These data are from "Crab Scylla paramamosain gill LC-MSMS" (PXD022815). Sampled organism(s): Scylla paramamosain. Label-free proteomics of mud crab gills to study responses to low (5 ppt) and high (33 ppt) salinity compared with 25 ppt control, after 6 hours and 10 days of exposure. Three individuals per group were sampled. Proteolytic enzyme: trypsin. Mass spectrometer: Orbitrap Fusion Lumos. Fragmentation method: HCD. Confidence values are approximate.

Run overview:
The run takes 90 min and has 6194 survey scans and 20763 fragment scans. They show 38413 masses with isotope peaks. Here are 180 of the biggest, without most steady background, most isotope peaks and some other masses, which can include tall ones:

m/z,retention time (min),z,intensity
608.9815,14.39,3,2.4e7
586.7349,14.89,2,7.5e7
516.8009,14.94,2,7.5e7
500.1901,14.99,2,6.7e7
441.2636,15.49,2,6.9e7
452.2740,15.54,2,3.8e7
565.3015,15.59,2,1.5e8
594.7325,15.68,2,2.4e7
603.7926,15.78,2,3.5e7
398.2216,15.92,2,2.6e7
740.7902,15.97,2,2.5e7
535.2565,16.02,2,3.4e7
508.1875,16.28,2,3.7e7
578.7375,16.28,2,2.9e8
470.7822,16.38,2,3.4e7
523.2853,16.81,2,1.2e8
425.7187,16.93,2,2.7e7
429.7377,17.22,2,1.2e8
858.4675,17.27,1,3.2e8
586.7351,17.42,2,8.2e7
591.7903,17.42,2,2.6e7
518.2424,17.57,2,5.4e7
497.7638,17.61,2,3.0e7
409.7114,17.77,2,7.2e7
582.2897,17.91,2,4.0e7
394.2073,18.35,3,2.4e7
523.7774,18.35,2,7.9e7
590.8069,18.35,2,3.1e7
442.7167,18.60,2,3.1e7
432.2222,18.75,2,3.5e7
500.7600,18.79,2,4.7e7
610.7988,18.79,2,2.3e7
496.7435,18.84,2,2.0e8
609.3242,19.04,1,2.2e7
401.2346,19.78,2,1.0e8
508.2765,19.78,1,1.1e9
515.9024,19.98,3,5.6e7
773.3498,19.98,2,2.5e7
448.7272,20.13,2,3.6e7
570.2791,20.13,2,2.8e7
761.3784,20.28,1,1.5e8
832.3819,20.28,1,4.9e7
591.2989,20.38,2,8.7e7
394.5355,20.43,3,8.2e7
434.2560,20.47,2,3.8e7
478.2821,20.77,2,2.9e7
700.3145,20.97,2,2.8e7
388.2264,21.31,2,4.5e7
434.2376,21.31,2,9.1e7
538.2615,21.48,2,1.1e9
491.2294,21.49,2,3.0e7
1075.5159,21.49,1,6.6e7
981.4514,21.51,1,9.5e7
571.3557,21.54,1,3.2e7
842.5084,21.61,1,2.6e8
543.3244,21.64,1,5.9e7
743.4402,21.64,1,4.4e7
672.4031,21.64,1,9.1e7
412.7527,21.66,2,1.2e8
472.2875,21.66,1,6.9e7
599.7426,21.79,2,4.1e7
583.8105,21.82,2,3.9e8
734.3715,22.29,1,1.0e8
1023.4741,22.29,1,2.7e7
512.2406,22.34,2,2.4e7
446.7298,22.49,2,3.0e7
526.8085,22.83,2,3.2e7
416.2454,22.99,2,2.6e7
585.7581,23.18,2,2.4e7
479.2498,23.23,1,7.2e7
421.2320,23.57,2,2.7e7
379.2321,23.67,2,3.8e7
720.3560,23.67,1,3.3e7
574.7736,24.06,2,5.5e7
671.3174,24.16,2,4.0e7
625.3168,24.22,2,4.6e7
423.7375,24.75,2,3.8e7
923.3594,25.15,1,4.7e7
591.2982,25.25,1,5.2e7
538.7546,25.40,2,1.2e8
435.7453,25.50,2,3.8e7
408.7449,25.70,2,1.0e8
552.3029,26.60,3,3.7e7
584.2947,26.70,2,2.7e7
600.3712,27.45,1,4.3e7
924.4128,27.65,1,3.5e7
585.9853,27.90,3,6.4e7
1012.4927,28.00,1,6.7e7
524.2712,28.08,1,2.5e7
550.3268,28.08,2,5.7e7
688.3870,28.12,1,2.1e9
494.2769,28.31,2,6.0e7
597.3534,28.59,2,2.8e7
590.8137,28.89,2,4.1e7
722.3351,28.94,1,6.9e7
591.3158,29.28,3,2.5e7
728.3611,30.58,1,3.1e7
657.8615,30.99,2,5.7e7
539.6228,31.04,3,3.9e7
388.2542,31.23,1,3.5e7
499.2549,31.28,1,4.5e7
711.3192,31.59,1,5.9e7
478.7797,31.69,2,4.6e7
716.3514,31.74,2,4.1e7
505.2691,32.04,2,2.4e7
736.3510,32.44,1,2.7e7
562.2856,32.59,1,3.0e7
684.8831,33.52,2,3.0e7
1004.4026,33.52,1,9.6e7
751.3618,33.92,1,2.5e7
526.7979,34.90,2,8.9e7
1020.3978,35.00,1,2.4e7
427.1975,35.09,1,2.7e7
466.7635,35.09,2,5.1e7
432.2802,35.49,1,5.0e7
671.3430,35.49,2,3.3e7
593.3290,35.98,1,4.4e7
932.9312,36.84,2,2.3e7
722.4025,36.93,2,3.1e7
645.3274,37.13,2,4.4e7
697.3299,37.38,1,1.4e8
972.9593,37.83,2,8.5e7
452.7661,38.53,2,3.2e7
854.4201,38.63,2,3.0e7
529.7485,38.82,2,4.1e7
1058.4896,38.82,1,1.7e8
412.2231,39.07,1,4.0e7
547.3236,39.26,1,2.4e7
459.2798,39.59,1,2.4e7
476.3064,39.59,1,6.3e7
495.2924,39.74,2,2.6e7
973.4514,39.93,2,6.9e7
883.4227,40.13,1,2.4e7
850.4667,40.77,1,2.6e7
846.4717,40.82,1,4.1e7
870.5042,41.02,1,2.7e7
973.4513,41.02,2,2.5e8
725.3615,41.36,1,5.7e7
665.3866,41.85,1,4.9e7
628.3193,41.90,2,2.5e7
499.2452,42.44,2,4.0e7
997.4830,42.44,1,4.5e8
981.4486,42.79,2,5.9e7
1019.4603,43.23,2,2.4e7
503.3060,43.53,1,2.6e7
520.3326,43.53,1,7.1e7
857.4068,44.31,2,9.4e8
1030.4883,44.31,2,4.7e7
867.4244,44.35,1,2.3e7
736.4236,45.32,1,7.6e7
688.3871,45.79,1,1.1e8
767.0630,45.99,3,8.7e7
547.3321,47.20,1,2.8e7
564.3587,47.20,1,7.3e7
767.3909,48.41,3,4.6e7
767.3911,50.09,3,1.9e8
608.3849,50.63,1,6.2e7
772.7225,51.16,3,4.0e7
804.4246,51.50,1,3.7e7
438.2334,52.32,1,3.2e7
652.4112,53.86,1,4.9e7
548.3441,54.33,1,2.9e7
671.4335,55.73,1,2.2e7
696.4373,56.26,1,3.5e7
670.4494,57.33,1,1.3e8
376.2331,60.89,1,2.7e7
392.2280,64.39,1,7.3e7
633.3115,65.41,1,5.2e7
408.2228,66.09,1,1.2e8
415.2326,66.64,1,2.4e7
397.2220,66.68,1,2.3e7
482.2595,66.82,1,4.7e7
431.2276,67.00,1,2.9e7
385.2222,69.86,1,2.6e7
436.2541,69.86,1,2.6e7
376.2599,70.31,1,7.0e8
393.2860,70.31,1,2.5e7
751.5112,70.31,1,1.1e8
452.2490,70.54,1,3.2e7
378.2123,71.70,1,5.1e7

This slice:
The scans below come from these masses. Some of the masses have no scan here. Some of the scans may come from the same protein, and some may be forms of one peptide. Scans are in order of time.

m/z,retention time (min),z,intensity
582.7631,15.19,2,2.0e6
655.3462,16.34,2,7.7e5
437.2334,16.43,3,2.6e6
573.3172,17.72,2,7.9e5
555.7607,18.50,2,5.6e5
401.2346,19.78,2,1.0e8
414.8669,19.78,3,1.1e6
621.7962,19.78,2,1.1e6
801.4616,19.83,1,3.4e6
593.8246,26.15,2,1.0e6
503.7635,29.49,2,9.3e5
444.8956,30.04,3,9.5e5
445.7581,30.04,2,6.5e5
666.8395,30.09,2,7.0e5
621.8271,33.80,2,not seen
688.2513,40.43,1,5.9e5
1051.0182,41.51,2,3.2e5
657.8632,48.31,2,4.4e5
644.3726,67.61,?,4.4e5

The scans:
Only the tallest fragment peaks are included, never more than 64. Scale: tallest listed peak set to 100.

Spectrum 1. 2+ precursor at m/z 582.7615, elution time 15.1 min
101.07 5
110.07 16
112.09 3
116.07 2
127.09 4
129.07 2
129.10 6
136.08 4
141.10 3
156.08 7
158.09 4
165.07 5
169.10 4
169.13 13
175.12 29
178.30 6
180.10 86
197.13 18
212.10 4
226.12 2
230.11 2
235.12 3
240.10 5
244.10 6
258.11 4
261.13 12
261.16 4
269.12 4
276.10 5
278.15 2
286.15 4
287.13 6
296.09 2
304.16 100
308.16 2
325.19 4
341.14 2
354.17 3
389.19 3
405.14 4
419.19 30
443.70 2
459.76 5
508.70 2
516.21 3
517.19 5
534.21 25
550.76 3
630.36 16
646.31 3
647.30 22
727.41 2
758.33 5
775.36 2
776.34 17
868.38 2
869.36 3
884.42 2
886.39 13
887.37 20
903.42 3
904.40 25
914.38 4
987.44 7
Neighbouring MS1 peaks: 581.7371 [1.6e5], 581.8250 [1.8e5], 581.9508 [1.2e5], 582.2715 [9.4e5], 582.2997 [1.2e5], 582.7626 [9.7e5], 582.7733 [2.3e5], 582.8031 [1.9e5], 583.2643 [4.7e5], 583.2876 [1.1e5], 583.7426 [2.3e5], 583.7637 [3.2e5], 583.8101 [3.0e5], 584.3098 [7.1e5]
What each peak is:
175.12 → y1
304.16 → y2
419.19 → y3
534.21 → y4
647.30 → y5
776.34 → y6
904.40 → y7
261.13 → b2
389.19 → b3
158.09 → y1-17
286.15 → y2-18
287.13 → y2-17
516.21 → y4-18
517.19 → y4-17
758.33 → y6-18
886.39 → y7-18
887.37 → y7-17
443.70 → y7-18^2+
987.44 → y8-64
197.13 → b2-64
325.19 → b3-64
550.76 → precursor-64^2+
230.11 → internal-QE-28
240.10 → internal-QE-18
258.11 → internal-QE
276.10 → internal-M[Oxidation]Q
405.14 → internal-M[Oxidation]QE
101.07 → immonium Q
112.09 → immonium R-17
Likeliest peptide: LM[Oxidation]QELN[Deamidated]DER
Posterior probability: 99%

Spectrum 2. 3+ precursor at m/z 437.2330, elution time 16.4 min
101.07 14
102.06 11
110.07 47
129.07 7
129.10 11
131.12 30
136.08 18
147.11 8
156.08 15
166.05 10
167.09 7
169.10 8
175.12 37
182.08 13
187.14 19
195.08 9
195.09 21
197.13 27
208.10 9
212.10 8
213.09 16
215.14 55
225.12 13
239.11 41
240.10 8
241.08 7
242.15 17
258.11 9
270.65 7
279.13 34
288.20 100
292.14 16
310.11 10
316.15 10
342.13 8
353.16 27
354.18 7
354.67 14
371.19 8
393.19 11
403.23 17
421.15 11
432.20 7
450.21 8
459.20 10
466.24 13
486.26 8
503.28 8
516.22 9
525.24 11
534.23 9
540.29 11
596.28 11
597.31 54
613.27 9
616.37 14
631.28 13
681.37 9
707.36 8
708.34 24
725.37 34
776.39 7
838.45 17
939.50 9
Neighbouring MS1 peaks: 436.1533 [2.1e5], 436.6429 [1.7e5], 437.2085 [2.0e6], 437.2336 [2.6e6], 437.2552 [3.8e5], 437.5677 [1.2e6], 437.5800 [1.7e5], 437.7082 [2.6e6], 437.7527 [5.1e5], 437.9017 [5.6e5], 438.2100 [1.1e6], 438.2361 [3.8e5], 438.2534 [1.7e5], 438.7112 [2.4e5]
What each peak is:
175.12 → y1
288.20 → y2
403.23 → y3
540.29 → y4
270.65 → y4^2+
597.31 → y5
725.37 → y6
838.45 → y7
939.50 → y8
242.15 → b2
371.19 → b3
707.36 → y6-18
708.34 → y6-17
354.18 → y6-18^2+
354.67 → y6-17^2+
225.12 → b2-17
310.11 → internal-GHD
101.07 → immonium Q
102.06 → immonium E
110.07 → immonium H
Likeliest peptide: LQETLQGHDLR
Posterior probability: 99%

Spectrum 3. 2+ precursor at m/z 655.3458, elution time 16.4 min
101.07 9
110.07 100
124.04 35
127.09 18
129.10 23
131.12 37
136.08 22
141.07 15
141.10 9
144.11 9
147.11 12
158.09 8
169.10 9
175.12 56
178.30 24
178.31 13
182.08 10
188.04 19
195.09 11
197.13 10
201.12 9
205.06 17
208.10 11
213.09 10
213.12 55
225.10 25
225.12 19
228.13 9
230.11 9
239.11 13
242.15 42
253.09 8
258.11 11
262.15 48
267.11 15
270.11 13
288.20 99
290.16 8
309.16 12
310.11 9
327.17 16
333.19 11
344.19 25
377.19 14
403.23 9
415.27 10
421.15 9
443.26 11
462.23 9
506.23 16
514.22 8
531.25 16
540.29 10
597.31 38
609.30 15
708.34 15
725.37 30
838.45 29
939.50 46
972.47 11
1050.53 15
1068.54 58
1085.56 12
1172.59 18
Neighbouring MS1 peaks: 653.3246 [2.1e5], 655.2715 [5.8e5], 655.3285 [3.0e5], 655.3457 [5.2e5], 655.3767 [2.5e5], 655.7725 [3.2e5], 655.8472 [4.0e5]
Same neutral mass as scan 2, at another charge and at about the same time. Recurring here: that scan's y1, y2, y3, y4, y5, y6, y7 and y8.
What each peak is:
175.12 → y1
288.20 → y2
403.23 → y3
540.29 → y4
597.31 → y5
725.37 → y6
838.45 → y7
939.50 → y8
1068.54 → y9
242.15 → b2
158.09 → y1-17
708.34 → y6-17
1050.53 → y9-18
225.12 → b2-17
195.09 → internal-GH
225.10 → internal-HD-28
230.11 → internal-QE-28
253.09 → internal-HD
258.11 → internal-QE
310.11 → internal-GHD
101.07 → immonium Q
110.07 → immonium H
Likeliest peptide: LQETLQGHDLR
Posterior probability: 99%

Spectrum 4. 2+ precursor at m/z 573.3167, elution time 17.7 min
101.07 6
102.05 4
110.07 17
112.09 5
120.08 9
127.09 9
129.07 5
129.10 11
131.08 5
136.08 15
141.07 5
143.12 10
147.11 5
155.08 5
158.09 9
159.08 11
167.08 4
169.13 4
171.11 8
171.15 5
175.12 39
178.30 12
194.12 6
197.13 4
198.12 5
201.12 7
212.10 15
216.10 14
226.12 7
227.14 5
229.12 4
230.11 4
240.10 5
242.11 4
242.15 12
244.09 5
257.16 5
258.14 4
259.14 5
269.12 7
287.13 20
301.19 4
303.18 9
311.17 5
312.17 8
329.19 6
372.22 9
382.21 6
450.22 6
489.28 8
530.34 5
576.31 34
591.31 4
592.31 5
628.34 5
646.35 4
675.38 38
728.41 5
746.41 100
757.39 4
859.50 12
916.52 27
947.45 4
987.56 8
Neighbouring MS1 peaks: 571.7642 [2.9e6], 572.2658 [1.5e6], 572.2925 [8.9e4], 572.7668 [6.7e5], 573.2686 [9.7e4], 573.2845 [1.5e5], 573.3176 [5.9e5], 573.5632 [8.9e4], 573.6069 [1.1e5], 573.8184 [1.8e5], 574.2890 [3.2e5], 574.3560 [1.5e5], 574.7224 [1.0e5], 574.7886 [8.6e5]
What each peak is:
175.12 → y1
489.28 → y4
576.31 → y5
675.38 → y6
746.41 → y7
859.50 → y8
916.52 → y9
987.56 → y10
159.08 → b2
230.11 → b3
287.13 → b4
158.09 → y1-17
257.16 → y2-17
728.41 → y7-18
141.07 → b2-18
212.10 → b3-18
269.12 → b4-18
382.21 → b5-18
131.08 → a2
259.14 → a4
129.07 → internal-AG
143.12 → internal-GI-28
171.11 → internal-GI
216.10 → internal-SQ
242.15 → internal-AGI
258.14 → internal-AVS
101.07 → immonium Q
112.09 → immonium R-17
Likeliest peptide: ASAGIAVSSQVR
Posterior probability: 99%

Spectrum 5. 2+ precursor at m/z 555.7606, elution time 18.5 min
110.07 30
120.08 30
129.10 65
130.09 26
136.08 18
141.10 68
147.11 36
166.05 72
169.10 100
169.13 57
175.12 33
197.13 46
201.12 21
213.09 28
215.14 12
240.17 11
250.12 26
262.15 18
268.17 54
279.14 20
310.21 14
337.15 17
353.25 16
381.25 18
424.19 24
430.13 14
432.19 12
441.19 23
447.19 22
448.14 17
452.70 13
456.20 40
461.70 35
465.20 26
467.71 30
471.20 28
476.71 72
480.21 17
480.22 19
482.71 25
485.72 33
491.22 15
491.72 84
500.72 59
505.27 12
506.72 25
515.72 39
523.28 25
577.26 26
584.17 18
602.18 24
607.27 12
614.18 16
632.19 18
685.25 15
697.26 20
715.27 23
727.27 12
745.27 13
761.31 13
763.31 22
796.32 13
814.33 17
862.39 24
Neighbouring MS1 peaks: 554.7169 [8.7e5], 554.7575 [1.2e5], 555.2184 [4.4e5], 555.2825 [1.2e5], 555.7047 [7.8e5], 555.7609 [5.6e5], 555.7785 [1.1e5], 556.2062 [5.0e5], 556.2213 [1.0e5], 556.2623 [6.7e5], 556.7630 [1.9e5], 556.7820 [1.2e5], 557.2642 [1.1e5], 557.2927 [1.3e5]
What each peak is:
166.05 → y1
279.14 → y2
491.22 → y4
215.14 → y2-64
120.08 → immonium F
Likeliest peptide: FKENTPDIM[Oxidation]
Posterior probability: 35%

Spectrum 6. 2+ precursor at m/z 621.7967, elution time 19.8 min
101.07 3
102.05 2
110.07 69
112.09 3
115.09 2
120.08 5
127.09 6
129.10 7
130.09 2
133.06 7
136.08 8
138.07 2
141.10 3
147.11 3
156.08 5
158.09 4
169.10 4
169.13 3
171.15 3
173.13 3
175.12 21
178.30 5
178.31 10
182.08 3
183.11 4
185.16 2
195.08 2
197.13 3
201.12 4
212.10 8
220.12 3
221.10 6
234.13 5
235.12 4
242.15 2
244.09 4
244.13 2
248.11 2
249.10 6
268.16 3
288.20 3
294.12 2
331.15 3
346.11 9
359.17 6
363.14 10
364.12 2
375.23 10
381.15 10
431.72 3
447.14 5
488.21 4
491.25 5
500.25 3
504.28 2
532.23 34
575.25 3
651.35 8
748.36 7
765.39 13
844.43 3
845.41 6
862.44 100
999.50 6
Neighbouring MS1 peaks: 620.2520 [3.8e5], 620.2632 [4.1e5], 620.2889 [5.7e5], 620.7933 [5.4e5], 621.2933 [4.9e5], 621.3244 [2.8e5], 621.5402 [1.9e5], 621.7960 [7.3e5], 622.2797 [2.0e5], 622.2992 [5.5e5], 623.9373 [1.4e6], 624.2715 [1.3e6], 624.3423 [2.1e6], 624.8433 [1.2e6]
What each peak is:
175.12 → y1
288.20 → y2
375.23 → y3
504.28 → y4
651.35 → y5
765.39 → y6
862.44 → y7
431.72 → y7^2+
999.50 → y8
500.25 → y8^2+
244.09 → b2
381.15 → b3
158.09 → y1-17
748.36 → y6-17
844.43 → y7-18
845.41 → y7-17
491.25 → y8-18^2+
363.14 → b3-18
364.12 → b3-17
173.13 → internal-SL-28
183.11 → internal-SL-18
201.12 → internal-SL
212.10 → internal-PN
235.12 → internal-HP
359.17 → internal-PNF
488.21 → internal-PNFE
575.25 → internal-PNFES
101.07 → immonium Q
102.05 → immonium E
110.07 → immonium H
112.09 → immonium R-17
120.08 → immonium F
Likeliest peptide: DQHPNFESLR
Posterior probability: 99%

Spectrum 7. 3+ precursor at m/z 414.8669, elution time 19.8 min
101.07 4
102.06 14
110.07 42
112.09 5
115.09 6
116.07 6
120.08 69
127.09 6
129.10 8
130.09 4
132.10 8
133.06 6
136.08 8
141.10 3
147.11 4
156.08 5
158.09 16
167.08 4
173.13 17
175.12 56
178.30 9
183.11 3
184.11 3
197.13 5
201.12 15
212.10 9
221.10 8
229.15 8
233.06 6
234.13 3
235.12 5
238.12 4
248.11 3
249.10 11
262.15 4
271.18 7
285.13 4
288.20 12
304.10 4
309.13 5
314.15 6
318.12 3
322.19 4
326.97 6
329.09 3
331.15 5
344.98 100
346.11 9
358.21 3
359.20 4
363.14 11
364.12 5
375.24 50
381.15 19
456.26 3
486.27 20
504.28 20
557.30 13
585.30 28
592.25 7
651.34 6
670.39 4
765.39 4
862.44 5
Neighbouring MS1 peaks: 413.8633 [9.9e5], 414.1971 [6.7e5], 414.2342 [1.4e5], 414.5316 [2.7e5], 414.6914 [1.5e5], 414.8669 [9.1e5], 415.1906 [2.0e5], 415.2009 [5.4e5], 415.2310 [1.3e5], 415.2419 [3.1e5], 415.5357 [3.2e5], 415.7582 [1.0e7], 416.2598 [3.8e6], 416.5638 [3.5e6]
Same neutral mass as scan 6, at another charge and at about the same time. Recurring here: that scan's b3, y1, y2, y3, y4, y5, y6 and y7.
What each peak is:
175.12 → y1
288.20 → y2
375.24 → y3
504.28 → y4
651.34 → y5
765.39 → y6
862.44 → y7
381.15 → b3
592.25 → b5
158.09 → y1-17
271.18 → y2-17
358.21 → y3-17
486.27 → y4-18
363.14 → b3-18
364.12 → b3-17
173.13 → internal-SL-28
183.11 → internal-SL-18
184.11 → internal-PN-28
201.12 → internal-SL
212.10 → internal-PN
235.12 → internal-HP
101.07 → immonium Q
102.06 → immonium E
110.07 → immonium H
112.09 → immonium R-17
120.08 → immonium F
Likeliest peptide: DQHPNFESLR
Posterior probability: 99%

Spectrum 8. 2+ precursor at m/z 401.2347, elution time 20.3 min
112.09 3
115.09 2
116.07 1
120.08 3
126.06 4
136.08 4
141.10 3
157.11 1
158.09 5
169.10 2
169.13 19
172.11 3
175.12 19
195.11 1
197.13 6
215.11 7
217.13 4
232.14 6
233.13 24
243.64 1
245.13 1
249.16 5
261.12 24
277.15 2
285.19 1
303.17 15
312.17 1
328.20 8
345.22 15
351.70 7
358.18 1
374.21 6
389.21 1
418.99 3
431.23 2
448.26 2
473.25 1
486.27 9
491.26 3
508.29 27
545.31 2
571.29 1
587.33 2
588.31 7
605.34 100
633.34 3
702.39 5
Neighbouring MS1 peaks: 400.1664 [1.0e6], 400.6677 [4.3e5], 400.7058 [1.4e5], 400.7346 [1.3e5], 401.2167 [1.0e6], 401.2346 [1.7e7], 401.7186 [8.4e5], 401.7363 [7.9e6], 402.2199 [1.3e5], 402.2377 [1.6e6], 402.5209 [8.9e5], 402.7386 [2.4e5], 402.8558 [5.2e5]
What each peak is:
175.12 → y1
232.14 → y2
345.22 → y3
508.29 → y4
605.34 → y5
303.17 → y5^2+
702.39 → y6
351.70 → y6^2+
197.13 → b2
157.11 → y1-18
158.09 → y1-17
215.11 → y2-17
328.20 → y3-17
491.26 → y4-17
588.31 → y5-17
169.13 → a2
195.11 → internal-PP
233.13 → internal-PY-28
249.16 → internal-YL-28
261.12 → internal-PY
277.15 → internal-YL
358.18 → internal-PPY
374.21 → internal-PYL
431.23 → internal-PYLG
112.09 → immonium R-17
136.08 → immonium Y
Likeliest peptide: VPPYLGR
Posterior probability: 99%

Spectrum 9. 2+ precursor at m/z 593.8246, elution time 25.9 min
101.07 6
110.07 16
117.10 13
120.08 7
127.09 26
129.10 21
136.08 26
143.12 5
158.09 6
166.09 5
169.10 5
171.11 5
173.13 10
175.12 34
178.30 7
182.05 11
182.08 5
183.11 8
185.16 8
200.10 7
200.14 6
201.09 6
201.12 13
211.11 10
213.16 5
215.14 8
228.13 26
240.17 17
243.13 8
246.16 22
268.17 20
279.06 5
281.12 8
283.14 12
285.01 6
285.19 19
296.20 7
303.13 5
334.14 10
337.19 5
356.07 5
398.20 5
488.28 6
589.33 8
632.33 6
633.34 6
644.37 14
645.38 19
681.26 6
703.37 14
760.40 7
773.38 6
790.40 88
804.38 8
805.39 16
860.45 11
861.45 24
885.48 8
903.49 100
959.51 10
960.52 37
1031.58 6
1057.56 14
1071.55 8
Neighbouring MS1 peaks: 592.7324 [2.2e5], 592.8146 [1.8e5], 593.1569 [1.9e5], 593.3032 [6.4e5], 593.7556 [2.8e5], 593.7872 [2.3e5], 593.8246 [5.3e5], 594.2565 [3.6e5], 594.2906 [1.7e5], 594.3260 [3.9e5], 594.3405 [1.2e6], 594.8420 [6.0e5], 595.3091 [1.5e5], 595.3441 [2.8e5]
What each peak is:
175.12 → y1
644.37 → y5
860.45 → y7
959.51 → y8
228.13 → b2
158.09 → y1-17
211.11 → b2-17
200.14 → a2
101.07 → immonium Q
Likeliest peptide: VQVTDLQVER
Posterior probability: 75%

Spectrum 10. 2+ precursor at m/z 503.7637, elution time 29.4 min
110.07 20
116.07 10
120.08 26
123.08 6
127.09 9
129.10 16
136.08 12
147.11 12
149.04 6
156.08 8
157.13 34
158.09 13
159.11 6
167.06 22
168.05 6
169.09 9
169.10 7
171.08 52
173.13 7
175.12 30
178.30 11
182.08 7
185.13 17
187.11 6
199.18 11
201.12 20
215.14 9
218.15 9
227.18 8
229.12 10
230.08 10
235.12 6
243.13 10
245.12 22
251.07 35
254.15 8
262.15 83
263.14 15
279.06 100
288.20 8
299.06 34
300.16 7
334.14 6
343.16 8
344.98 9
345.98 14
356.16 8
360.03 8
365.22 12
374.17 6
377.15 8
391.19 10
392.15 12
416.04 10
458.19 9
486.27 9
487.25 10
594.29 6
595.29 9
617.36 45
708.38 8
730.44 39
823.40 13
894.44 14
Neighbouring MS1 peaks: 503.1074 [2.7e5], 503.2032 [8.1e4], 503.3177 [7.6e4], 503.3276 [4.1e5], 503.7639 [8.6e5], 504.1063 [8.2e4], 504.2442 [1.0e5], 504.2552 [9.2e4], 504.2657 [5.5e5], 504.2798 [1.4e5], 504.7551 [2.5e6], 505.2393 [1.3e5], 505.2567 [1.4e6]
What each peak is:
147.11 → y1
218.15 → y2
365.22 → y3
594.29 → y5
185.13 → b2
300.16 → b3
129.10 → y1-18
201.12 → y2-17
157.13 → a2
120.08 → immonium F
Likeliest peptide: LADINDFAK
Posterior probability: 80%

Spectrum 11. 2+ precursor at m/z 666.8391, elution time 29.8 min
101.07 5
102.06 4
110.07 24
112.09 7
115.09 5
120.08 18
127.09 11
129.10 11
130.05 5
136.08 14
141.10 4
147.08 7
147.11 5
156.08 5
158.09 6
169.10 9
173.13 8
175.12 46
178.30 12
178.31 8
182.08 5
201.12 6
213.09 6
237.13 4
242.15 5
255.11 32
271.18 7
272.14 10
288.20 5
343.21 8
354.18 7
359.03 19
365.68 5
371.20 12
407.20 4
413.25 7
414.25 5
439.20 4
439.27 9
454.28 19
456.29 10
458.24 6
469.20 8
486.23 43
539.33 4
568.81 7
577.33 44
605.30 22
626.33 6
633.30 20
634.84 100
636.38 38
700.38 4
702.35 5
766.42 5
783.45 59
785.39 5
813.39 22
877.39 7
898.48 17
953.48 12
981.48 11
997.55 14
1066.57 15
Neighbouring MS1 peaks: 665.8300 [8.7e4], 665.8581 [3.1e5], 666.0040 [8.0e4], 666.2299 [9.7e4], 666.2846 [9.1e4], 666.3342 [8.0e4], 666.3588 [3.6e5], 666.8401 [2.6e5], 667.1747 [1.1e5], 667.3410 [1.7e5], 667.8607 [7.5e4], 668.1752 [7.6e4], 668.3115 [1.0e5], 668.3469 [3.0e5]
What each peak is:
175.12 → y1
288.20 → y2
456.29 → y4
700.38 → y6
272.14 → b2
371.20 → b3
486.23 → b4
633.30 → b5
365.68 → b6^2+
877.39 → b7
439.20 → b7^2+
158.09 → y1-17
271.18 → y2-17
439.27 → y4-17
539.33 → y5-64
636.38 → y6-64
783.45 → y7-64
898.48 → y8-64
997.55 → y9-64
255.11 → b2-17
354.18 → b3-17
469.20 → b4-17
813.39 → b7-64
981.48 → b9-64
343.21 → a3
458.24 → a4
605.30 → a5
634.84 → precursor-64^2+
112.09 → immonium R-17
120.08 → immonium F
Likeliest peptide: DRVDFPM[Oxidation]PAIR
Posterior probability: 99%

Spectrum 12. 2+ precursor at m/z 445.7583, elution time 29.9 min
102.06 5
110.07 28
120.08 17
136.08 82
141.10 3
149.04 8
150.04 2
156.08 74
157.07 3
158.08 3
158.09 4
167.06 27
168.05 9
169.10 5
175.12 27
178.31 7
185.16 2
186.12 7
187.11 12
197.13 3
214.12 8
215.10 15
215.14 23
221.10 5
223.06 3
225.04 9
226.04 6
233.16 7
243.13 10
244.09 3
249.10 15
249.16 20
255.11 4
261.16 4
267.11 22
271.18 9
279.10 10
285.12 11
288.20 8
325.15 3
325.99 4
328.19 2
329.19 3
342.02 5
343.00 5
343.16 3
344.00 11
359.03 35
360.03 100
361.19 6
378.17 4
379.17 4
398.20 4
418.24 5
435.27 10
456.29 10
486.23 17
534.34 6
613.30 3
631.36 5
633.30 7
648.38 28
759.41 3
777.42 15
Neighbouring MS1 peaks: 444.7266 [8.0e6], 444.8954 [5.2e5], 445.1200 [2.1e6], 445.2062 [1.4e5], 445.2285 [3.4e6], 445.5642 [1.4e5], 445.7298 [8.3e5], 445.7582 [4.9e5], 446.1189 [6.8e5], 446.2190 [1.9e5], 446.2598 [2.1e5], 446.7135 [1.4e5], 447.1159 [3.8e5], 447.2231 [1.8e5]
What each peak is:
175.12 → y1
288.20 → y2
435.27 → y3
534.34 → y4
648.38 → y5
777.42 → y6
243.13 → b2
158.09 → y1-17
271.18 → y2-17
418.24 → y3-17
631.36 → y5-17
759.41 → y6-18
215.14 → a2
325.15 → internal-ENV-18
343.16 → internal-ENV
361.19 → internal-NVF
102.06 → immonium E
120.08 → immonium F
Likeliest peptide: LENVFIR
Posterior probability: 98%

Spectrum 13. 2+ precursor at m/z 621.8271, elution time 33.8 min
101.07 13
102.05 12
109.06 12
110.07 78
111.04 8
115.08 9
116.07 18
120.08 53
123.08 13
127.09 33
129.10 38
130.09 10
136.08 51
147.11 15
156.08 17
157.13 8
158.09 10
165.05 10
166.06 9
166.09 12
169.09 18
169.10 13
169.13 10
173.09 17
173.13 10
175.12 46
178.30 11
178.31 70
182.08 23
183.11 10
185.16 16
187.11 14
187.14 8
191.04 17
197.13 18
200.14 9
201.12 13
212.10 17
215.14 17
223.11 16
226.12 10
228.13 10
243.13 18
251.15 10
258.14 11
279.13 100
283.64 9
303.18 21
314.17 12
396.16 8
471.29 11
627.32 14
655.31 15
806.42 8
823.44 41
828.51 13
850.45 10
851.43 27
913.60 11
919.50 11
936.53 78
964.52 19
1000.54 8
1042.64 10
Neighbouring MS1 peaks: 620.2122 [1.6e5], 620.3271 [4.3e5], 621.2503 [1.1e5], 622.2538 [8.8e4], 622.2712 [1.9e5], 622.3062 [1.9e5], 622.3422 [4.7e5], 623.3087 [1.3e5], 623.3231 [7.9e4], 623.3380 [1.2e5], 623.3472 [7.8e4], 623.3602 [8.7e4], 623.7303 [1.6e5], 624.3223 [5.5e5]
What each peak is:
182.08 → y1
279.13 → y2
655.31 → b6
851.43 → b8
964.52 → b9
283.64 → b5-18^2+
627.32 → a6
823.44 → a8
936.53 → a9
136.08 → immonium Y
Likeliest peptide: RDNPTAPVLPY
Posterior probability: 65%

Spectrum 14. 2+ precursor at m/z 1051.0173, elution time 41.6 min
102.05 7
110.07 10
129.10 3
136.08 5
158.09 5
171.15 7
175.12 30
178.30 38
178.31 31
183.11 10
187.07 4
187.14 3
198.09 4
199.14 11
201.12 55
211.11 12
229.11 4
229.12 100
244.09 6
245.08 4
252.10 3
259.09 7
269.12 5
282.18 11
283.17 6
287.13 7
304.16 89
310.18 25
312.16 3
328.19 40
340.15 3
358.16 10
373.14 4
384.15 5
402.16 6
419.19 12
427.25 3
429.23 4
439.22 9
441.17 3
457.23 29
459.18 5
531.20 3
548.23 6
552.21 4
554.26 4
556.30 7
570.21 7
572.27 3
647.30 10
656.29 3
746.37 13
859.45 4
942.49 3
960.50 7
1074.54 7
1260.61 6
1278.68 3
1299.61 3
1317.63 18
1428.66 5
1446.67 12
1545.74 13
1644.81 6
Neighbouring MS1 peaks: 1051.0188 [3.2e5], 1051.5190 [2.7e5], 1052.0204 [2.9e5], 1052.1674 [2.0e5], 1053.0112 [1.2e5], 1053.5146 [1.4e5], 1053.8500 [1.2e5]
What each peak is:
175.12 → y1
304.16 → y2
419.19 → y3
548.23 → y4
647.30 → y5
746.37 → y6
859.45 → y7
960.50 → y8
1074.54 → y9
1260.61 → y11
1317.63 → y12
1446.67 → y13
1545.74 → y14
1644.81 → y15
229.12 → b2
328.19 → b3
457.23 → b4
556.30 → b5
158.09 → y1-17
287.13 → y2-17
402.16 → y3-17
531.20 → y4-17
942.49 → y8-18
1299.61 → y12-18
1428.66 → y13-18
211.11 → b2-18
310.18 → b3-18
439.22 → b4-18
102.05 → a1
201.12 → a2
429.23 → a4
171.15 → internal-VV-28
187.07 → internal-EG
199.14 → internal-VV
244.09 → internal-EN
245.08 → internal-ED
373.14 → internal-EGGE
427.25 → internal-VVEV
Likeliest peptide: EVVEVVEGGENTIVVEDER
Posterior probability: 99%

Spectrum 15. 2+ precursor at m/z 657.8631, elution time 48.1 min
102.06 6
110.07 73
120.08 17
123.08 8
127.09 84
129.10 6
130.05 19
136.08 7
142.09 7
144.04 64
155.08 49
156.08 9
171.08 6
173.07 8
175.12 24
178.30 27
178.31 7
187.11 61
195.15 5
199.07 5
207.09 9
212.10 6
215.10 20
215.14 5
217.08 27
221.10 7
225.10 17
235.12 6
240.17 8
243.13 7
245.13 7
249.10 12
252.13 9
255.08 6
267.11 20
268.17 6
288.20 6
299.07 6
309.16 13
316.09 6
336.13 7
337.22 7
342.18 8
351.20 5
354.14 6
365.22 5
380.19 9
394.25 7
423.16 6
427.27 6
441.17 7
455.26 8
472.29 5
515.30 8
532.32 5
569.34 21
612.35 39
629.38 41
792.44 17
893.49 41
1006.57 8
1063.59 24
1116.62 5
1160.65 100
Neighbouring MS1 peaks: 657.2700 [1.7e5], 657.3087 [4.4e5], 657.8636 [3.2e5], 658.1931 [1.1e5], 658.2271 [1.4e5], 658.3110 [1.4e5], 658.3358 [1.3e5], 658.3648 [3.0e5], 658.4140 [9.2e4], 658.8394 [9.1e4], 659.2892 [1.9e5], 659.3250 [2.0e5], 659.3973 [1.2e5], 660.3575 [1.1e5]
What each peak is:
175.12 → y1
288.20 → y2
532.32 → y4
629.38 → y5
792.44 → y6
893.49 → y7
1006.57 → y8
1063.59 → y9
1160.65 → y10
155.08 → b2
252.13 → b3
309.16 → b4
515.30 → y4-17
612.35 → y5-17
127.09 → a2
215.14 → internal-IT
245.13 → internal-PF
268.17 → internal-PGI
342.18 → internal-PPF
365.22 → internal-PPGI
455.26 → internal-PPFI
120.08 → immonium F
136.08 → immonium Y
Likeliest peptide: GPPGITYPPFIR
Posterior probability: 99%

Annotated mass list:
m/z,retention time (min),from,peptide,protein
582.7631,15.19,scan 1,LM[Oxidation]QELN[Deamidated]DER,a variant or close relative of Hemocyanin subunit 1 (A0A0U1ZVT9)
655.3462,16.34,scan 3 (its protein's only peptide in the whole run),LQETLQGHDLR,Actin-related protein 2/3 complex subunit (A0AAW0UEP1) (rests on one peptide)
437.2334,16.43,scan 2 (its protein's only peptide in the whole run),LQETLQGHDLR,Actin-related protein 2/3 complex subunit (A0AAW0UEP1) (rests on one peptide)
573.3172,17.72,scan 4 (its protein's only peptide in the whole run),ASAGIAVSSQVR,"Cytochrome b-c1 complex subunit Rieske, mitochondrial (A0AAW0TUF3) (rests on one peptide)"
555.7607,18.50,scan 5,FKENTPDIM[Oxidation] (only a guess),"Cytochrome c oxidase subunit 4 (A0AAW0TNF3), if the peptide is right"
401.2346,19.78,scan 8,VPPYLGR,Crustin antimicrobial peptide (B4XW91)
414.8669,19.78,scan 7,DQHPNFESLR,Pro-resilin (A0AAW0UWU3)
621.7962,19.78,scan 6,DQHPNFESLR,Pro-resilin (A0AAW0UWU3)
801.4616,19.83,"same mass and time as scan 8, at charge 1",VPPYLGR,Crustin antimicrobial peptide (B4XW91)
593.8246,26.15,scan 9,VQVTDLQVER (uncertain),"PH domain-containing protein (A0AAW0TPD5), if the peptide is right"
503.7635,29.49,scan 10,LADINDFAK (uncertain),"Ubiquitin-fold modifier-conjugating enzyme 1 (A0AAW0TJH5), if the peptide is right"
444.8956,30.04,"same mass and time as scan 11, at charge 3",DRVDFPM[Oxidation]PAIR,Cytochrome c oxidase subunit 4 (A0AAW0TNF3)
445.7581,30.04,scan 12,LENVFIR,Small nuclear ribonucleoprotein Sm D3 (A0AAW0UZ48)
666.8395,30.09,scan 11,DRVDFPM[Oxidation]PAIR,Cytochrome c oxidase subunit 4 (A0AAW0TNF3)
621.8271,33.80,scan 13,RDNPTAPVLPY (uncertain),"Hyaluronidase (A0AAW0TBH8), if the peptide is right"
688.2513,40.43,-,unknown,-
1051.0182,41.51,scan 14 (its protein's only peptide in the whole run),EVVEVVEGGENTIVVEDER,Gillcin (A0A8T9DLA8) (rests on one peptide)
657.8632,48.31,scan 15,GPPGITYPPFIR,Crustin antimicrobial peptide (B4XW91)
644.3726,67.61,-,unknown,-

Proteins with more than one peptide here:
- Scans 8 and 15: 2 peptides of Crustin antimicrobial peptide (B4XW91). These scans cover residues 24-30 and 47-58 of its 111 residues.